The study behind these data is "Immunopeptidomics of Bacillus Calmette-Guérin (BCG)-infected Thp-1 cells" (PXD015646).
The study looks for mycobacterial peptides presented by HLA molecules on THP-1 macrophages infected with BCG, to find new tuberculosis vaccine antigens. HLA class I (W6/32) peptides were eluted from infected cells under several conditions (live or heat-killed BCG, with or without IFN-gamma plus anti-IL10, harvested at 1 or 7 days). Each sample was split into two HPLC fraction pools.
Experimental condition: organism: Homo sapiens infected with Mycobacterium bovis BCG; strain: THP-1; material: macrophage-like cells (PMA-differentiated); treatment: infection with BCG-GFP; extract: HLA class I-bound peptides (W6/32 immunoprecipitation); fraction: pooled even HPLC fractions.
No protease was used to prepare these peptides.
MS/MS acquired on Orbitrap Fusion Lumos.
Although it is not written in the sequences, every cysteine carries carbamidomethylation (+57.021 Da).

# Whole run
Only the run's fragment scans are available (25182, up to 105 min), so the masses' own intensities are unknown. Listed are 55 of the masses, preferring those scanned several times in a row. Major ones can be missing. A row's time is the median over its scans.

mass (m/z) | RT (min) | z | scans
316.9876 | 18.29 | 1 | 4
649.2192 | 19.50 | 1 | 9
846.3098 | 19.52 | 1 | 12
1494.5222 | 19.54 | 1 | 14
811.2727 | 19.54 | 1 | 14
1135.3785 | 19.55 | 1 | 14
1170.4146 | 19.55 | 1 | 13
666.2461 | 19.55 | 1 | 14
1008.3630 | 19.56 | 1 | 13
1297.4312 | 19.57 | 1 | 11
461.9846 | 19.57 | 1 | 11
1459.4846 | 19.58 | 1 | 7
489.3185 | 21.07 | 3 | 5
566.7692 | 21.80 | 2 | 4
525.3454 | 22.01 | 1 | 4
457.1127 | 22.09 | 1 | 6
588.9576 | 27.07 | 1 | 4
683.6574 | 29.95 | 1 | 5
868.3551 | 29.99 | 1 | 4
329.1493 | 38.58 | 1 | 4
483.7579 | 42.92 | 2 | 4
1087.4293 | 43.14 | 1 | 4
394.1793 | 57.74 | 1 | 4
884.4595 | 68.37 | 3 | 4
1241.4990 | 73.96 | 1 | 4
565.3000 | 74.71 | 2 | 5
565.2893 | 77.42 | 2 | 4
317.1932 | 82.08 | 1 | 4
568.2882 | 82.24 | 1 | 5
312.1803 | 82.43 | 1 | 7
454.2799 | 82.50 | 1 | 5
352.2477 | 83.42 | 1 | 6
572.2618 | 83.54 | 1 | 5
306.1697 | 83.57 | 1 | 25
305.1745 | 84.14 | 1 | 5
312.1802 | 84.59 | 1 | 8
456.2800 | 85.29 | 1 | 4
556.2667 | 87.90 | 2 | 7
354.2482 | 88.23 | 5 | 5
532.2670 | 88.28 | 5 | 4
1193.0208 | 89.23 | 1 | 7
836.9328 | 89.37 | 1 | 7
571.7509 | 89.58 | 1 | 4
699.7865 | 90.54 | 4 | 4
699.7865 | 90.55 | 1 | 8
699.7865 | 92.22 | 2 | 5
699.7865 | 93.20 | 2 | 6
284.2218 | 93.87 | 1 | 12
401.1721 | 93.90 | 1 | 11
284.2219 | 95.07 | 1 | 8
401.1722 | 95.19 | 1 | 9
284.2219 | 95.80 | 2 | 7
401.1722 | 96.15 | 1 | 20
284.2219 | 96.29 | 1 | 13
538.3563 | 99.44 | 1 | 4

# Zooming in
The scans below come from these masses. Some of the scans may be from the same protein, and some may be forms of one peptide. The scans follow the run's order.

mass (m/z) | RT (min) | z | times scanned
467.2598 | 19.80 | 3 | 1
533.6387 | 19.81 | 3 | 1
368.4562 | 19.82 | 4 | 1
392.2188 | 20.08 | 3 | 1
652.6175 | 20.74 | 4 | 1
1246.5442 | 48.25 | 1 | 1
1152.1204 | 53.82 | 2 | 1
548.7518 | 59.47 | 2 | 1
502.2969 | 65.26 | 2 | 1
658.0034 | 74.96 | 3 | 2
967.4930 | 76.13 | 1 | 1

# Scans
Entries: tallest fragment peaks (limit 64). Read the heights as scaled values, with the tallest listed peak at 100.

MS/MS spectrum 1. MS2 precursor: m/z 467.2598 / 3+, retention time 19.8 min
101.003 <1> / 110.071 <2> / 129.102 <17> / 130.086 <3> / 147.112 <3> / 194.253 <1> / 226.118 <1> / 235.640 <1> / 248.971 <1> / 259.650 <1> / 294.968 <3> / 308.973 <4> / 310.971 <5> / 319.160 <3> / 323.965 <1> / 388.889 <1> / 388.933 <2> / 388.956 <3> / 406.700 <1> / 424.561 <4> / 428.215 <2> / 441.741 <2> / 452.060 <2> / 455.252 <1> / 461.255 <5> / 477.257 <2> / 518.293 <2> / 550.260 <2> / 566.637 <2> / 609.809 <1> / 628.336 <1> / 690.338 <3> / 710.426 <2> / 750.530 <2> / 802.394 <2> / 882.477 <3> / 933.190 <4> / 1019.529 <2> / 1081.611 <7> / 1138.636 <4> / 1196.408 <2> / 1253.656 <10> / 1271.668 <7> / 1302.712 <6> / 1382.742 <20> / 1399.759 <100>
Peptide call: PKRKAEGDAKGDK [confident]
Protein: Non-histone chromosomal protein HMG-17 (HMGN2, P05204, Homo sapiens)
Assigned peaks: precursor = 1399.76, y1-H2O = 129.10, b12 = 1253.66, b10 = 1081.61, y12 = 1302.71, precursor-H2O³⁺ = 461.26, b11 = 1138.64, b8 = 882.48, y3 = 319.16, y1 = 147.11, y7 = 690.34, y1-NH3 = 130.09, b6 = 710.43, b9²⁺ = 477.26, b8²⁺ = 441.74, y5 = 518.29, y5²⁺ = 259.65

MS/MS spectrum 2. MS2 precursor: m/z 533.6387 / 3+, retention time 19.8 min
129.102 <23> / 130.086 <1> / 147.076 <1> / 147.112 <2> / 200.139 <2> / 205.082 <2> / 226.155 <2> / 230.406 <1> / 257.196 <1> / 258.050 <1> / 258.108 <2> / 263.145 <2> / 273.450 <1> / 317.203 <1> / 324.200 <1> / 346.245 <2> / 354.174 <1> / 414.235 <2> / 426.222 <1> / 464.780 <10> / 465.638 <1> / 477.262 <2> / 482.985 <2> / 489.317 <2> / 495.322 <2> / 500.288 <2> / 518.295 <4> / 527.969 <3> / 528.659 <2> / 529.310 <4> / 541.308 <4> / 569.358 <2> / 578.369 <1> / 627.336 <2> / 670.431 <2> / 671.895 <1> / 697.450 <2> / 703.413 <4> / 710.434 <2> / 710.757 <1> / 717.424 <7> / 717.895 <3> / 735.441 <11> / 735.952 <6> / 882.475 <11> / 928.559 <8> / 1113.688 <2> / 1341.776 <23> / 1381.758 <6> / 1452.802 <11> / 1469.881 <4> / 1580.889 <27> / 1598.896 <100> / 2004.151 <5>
Relative to scan 1, this peptide measures about 199.14 Da heavier. Recurring here: scan 1's b6, b8, b9²⁺ and y1. Moved by the same mass, divided by the ion's charge: scan 1's b8²⁺ to 541.31 (b10²⁺ here), b12 to 1452.80 (b14 here), y3 to 518.30 (y5 here), y5 to 717.42 (y7 here).
Peptide call: PKRKAEGDAKGDKAK [confident]
Protein: Non-histone chromosomal protein HMG-17 (HMGN2, P05204, Homo sapiens)
Assigned peaks: precursor = 1598.90, y1-H2O = 129.10, b14 = 1452.80, b8 = 882.48, y7 = 717.42, b13 = 1381.76, y5 = 518.30, b10²⁺ = 541.31, precursor-NH3³⁺ = 527.97, b14-H2O²⁺ = 717.90, b12²⁺ = 627.34, y1 = 147.11, b2 = 226.16, y3 = 346.25, b6 = 710.43, y5-H2O = 500.29, y2-H2O = 200.14, b9²⁺ = 477.26, y1-NH3 = 130.09

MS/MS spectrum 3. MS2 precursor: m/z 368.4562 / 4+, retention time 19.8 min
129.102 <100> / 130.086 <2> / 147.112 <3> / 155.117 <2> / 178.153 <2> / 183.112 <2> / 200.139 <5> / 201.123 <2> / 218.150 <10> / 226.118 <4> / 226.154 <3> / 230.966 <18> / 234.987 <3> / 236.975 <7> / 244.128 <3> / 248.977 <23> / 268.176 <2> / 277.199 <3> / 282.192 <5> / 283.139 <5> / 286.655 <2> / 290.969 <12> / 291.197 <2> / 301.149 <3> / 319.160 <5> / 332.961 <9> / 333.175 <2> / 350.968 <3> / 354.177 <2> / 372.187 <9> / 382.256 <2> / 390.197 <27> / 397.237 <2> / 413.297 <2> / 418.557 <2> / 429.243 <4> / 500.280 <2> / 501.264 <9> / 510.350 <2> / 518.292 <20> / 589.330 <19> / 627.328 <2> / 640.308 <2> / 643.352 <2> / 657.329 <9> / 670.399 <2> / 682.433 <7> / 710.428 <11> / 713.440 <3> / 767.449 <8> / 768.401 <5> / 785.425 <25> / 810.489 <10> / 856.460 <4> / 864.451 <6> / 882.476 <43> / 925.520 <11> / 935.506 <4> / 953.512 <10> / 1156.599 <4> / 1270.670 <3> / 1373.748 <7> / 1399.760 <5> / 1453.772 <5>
Compared with scan 1, this peptide measures about 71.04 Da heavier. The peaks in common include that scan's b6 and b8. Shifted by that mass: scan 1's y1 to 218.15 (y2 here), y3 to 390.20 (y4 here), y5 to 589.33 (y6 here), y12 to 1373.75 (y13 here).
Peptide call: PKRKAEGDAKGDKA [confident]
Protein: Non-histone chromosomal protein HMG-17 (HMGN2, P05204, Homo sapiens)
Assigned peaks: b8 = 882.48, y4 = 390.20, y5 = 518.29, y6 = 589.33, a9 = 925.52, b6 = 710.43, b9 = 953.51, y2 = 218.15, y4-H2O = 372.19, y5-NH3 = 501.26, b7 = 767.45, y13 = 1373.75, a6 = 682.43, b5-H2O²⁺ = 282.19, y2-H2O = 200.14, int KGDK = 429.24, b9-H2O = 935.51, int KGD = 301.15, b2 = 226.15, int KRK = 413.30, b4 = 510.35, b12³⁺ = 418.56, y3 = 333.18, y6-NH3²⁺ = 286.66, b3 = 382.26, y2-NH3 = 201.12, b5²⁺ = 291.20, y5-H2O = 500.28, b12²⁺ = 627.33

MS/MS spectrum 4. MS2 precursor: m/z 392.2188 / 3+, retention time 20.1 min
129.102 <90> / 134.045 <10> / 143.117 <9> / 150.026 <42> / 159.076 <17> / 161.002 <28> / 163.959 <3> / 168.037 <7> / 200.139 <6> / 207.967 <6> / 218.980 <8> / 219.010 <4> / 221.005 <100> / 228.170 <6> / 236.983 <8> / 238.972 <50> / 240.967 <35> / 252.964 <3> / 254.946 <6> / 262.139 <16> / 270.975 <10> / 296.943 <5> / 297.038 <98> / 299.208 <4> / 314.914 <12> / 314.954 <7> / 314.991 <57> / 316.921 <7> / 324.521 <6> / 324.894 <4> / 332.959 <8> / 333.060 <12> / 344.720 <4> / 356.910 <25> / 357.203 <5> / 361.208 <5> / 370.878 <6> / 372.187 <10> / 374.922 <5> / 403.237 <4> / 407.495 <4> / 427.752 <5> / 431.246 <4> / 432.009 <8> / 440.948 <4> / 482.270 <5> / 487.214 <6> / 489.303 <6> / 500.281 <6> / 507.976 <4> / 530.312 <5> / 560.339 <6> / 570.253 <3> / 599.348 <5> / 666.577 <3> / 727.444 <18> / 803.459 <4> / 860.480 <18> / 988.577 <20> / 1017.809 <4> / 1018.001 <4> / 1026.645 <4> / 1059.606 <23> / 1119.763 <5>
Peptide call: DAKGDKAKVKD [confident]
Protein: Non-histone chromosomal protein HMG-17 (HMGN2, P05204, Homo sapiens) (or a close relative)
Assigned peaks: y10 = 1059.61, y9 = 988.58, y8 = 860.48, a2 = 159.08, y2 = 262.14, b4 = 372.19, y1 = 134.05, b5 = 487.21, y4 = 489.30, y5 = 560.34, y3 = 361.21, y10²⁺ = 530.31, y6²⁺ = 344.72, y7 = 803.46

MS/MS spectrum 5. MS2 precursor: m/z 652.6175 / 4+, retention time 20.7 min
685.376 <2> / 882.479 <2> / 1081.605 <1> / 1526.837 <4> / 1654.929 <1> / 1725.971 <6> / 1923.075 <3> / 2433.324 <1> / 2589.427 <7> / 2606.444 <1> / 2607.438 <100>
Relative to scan 2, this peptide measures about 1008.55 Da heavier. Shared peaks include that scan's b8. Moved by the same mass: that scan's y5 to 1526.84 (y13 here), y7 to 1725.97 (y15 here).
Peptide call: PKRKAEGDAKGDKAKVKDEPQRR [tentative]
Protein: Non-histone chromosomal protein HMG-17 (HMGN2, P05204, Homo sapiens), if the peptide is right
Assigned peaks: precursor = 2607.44, y15 = 1725.97, y13 = 1526.84, b18 = 1923.08, b8 = 882.48, y5 = 685.38, b10 = 1081.61, y14 = 1654.93, b22 = 2433.32

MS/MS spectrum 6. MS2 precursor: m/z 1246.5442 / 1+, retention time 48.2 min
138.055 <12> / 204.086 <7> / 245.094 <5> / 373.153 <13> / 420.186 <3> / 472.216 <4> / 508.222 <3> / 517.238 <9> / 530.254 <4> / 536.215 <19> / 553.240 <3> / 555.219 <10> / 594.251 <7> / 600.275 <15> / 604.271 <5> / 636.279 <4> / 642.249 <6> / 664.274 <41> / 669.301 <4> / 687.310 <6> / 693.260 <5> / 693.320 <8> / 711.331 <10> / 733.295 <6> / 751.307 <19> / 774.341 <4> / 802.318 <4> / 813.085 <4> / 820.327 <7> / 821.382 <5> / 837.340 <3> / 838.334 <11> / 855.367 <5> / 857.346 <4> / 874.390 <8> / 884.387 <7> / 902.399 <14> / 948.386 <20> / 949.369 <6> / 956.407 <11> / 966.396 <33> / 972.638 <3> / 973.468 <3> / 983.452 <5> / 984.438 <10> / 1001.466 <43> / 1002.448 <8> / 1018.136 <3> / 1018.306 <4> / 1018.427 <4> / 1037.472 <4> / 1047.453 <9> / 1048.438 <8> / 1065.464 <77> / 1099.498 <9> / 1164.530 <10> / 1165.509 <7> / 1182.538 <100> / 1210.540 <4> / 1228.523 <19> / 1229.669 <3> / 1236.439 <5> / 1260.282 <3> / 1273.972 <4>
Peptide call: M[Oxidation]PQYQSSQVY [confident]
Protein: Fibronectin type-III domain-containing protein 3A (FNDC3A, Q9Y2H6, Homo sapiens)
Assigned peaks: precursor-CH4SO = 1182.54, b9 = 1065.46, b9-CH4SO = 1001.47, b5 = 664.27, b8 = 966.40, b8-H2O = 948.39, b6 = 751.31, precursor-H2O = 1228.52, b4 = 536.22, b5-CH4SO = 600.28, b8-CH4SO = 902.40, b3 = 373.15, b7 = 838.33, y8-H2O = 984.44, y6 = 711.33, y9 = 1099.50, b9-H2O = 1047.45, int PQYQ = 517.24, y7 = 874.39, b9-NH3 = 1048.44, y6-H2O = 693.32, y8 = 1002.45, b7-H2O = 820.33, b8-NH3 = 949.37, b6-CH4SO = 687.31, b6-H2O = 733.30, b2 = 245.09, int PQYQS = 604.27, a9 = 1037.47, a5 = 636.28, b7-CH4SO = 774.34, b4-CH4SO = 472.22, a4 = 508.22, int QYQ = 420.19

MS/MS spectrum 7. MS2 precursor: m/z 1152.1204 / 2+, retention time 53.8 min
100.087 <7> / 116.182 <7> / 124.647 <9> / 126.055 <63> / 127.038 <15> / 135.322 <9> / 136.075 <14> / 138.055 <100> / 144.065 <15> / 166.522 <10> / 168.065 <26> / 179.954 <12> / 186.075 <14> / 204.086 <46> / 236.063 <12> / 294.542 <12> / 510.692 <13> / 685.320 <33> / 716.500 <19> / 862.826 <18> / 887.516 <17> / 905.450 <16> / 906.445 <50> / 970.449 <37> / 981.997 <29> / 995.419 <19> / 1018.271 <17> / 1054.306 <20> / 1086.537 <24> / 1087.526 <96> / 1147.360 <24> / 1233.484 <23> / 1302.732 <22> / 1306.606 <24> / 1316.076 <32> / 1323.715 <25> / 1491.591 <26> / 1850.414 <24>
Peptide call: no reliable match

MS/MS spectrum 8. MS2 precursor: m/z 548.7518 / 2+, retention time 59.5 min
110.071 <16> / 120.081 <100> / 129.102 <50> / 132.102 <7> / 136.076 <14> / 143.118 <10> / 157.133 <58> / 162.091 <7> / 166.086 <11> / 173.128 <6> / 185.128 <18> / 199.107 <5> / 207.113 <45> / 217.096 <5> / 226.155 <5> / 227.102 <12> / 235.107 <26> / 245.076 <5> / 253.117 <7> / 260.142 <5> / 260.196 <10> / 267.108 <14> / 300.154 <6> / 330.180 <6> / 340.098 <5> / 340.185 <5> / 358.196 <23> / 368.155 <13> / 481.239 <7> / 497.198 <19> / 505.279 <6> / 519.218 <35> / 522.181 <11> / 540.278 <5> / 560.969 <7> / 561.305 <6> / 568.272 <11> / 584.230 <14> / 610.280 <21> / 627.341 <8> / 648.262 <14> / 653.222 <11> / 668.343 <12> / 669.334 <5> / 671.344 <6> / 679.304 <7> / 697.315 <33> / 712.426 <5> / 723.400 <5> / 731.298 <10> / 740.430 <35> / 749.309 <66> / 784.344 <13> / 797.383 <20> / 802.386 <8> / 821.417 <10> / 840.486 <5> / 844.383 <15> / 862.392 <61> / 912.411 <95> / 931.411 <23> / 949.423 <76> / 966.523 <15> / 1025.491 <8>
Peptide call: FSITEHESF [confident]
Protein: Ras-related protein Ral-B (RALB, P11234, Homo sapiens)
Assigned peaks: Imm-F = 120.08, y8 = 949.42, y6 = 749.31, y7 = 862.39, a2 = 207.11, y4 = 519.22, b2 = 235.11, b8 = 931.41, int TEHE = 497.20, Imm-H = 110.07, b7 = 844.38, int EH = 267.11, y5 = 648.26, int TEH = 368.16, y1 = 166.09, y6-H2O = 731.30, y2 = 253.12, int ITEH = 481.24, b3-H2O = 330.18, b2-H2O = 217.10

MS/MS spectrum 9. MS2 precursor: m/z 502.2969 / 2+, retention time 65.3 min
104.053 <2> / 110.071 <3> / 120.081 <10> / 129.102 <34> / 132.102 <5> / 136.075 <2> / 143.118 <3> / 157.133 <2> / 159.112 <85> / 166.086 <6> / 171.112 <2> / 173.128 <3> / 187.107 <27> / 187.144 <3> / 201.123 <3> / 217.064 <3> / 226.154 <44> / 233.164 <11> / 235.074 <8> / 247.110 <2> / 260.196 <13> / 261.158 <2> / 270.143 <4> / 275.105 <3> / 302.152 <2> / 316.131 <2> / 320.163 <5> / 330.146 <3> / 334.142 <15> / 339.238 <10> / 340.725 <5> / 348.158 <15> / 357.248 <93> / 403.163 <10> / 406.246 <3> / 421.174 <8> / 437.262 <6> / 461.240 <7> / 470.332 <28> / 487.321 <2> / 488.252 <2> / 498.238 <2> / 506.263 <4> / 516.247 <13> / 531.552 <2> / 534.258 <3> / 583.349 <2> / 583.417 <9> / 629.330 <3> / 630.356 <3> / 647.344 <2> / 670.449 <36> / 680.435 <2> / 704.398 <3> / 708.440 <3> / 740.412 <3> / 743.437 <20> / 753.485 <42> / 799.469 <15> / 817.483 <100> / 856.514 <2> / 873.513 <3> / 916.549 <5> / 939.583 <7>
Peptide call: SVM[Oxidation]SILPKI [confident]
Protein: Serine incorporator 1 (SERINC1, Q9NRX5, Homo sapiens)
Assigned peaks: y7 = 817.48, y3 = 357.25, a2 = 159.11, int PK = 226.15, y7-CH4SO = 753.49, y6 = 670.45, y4 = 470.33, b2 = 187.11, y7-H2O = 799.47, int M[Oxidation]SI = 348.16, b3 = 334.14, b5-H2O = 516.25, y2 = 260.20, b4-H2O = 403.16, y3-H2O = 339.24, y5 = 583.42, int M[Oxidation]S = 235.07, b4 = 421.17, int M[Oxidation]SIL = 461.24, y1 = 132.10, y8 = 916.55, a5 = 506.26, b3-CH4SO = 270.14, int M[Oxidation]SI-H2O = 330.15, b5 = 534.26, int SI-CO = 173.13, int SI = 201.12, int M[Oxidation]S-H2O = 217.06, b6-H2O = 629.33, Imm-M = 104.05, b6 = 647.34, b3-H2O = 316.13, int VM[Oxidation] = 247.11

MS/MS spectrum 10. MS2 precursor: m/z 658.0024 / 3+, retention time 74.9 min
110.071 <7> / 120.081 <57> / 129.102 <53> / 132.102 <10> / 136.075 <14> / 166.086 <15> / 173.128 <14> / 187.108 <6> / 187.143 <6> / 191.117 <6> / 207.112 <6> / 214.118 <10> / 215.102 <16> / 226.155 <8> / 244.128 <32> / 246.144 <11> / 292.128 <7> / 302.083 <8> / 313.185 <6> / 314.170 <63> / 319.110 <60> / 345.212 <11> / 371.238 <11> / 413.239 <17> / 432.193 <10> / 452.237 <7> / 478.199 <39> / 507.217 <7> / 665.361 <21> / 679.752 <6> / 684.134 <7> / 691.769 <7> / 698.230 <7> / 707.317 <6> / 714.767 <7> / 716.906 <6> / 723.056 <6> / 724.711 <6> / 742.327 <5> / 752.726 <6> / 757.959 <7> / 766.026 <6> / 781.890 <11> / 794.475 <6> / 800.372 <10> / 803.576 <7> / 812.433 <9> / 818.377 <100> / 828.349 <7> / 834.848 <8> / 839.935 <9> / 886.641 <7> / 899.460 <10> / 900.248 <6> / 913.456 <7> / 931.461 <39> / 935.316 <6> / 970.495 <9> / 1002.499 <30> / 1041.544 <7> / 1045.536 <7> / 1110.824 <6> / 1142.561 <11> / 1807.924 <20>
Peptide call: EAFREANLAASFGKSINF [fairly confident]
Protein: Dihydrolipoyl dehydrogenase, mitochondrial (DLD, P09622, Homo sapiens)
Assigned peaks: b7 = 818.38, Imm-F = 120.08, b8 = 931.46, b9 = 1002.50, y6 = 665.36, y1 = 166.09, b11-H2O = 1142.56, y8 = 899.46, b7-H2O = 800.37, y9 = 970.50, y7 = 812.43, b8-H2O = 913.46, y10 = 1041.54, int SFG = 292.13

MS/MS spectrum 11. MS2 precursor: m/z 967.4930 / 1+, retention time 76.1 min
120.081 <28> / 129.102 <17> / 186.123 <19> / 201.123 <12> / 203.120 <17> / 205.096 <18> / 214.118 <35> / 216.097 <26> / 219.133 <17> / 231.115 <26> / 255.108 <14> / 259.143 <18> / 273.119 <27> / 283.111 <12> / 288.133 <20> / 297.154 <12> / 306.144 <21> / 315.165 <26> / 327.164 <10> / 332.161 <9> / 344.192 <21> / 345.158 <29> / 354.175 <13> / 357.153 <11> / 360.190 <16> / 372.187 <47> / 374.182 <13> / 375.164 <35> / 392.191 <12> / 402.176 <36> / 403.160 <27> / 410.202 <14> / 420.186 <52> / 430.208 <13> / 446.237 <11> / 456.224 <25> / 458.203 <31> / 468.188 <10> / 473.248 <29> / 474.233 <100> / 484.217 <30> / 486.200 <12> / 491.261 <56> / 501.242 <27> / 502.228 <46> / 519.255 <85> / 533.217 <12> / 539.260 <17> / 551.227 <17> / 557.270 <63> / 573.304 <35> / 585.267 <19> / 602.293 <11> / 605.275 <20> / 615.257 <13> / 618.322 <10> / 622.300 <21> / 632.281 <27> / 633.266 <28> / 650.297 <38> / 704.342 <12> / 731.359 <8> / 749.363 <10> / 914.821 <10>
Peptide call: FGTNVMVTV [confident]
Protein: Signal peptide peptidase (HM13, Q8TCT9, Homo sapiens)
Assigned peaks: b5 = 519.26, a5 = 491.26, b4 = 420.19, int GTNV = 372.19, b5-NH3 = 502.23, b6 = 650.30, b4-H2O = 402.18, int NVM = 345.16, Imm-F = 120.08, b6-NH3 = 633.27, int GTN = 273.12, b4-NH3 = 403.16, b5-H2O = 501.24, b6-H2O = 632.28, int TNV = 315.17, a6 = 622.30, b3 = 306.14, b2 = 205.10, y2 = 219.13, int GTN-H2O = 255.11, y2-H2O = 201.12, a4 = 392.19, int TNV-H2O = 297.15, b7 = 749.36, int MVT = 332.16, b7-H2O = 731.36

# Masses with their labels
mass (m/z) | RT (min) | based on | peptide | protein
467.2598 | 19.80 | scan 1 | PKRKAEGDAKGDK | HMGN2
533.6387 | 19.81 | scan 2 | PKRKAEGDAKGDKAK | HMGN2
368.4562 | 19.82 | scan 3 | PKRKAEGDAKGDKA | HMGN2
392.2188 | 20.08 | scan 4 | DAKGDKAKVKD | HMGN2 (or a close relative)
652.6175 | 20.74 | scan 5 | PKRKAEGDAKGDKAKVKDEPQRR (uncertain) | HMGN2, if the peptide is right
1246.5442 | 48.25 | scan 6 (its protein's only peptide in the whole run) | M[Oxidation]PQYQSSQVY | FNDC3A (rests on one peptide)
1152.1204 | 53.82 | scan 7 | unassigned | -
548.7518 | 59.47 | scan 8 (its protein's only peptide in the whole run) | FSITEHESF | RALB (rests on one peptide)
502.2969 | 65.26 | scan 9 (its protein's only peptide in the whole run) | SVM[Oxidation]SILPKI | SERINC1 (rests on one peptide)
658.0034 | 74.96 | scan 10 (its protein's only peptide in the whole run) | EAFREANLAASFGKSINF | DLD (rests on one peptide)
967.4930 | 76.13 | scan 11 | FGTNVMVTV | HM13

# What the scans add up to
- Scans 1, 2, 3 and 4: 4 peptides of Non-histone chromosomal protein HMG-17 (HMGN2, P05204, Homo sapiens). These scans cover residues 2-19 of its 90 residues. 1 of the peptides could also come from a close relative. Scan 5 may belong here too.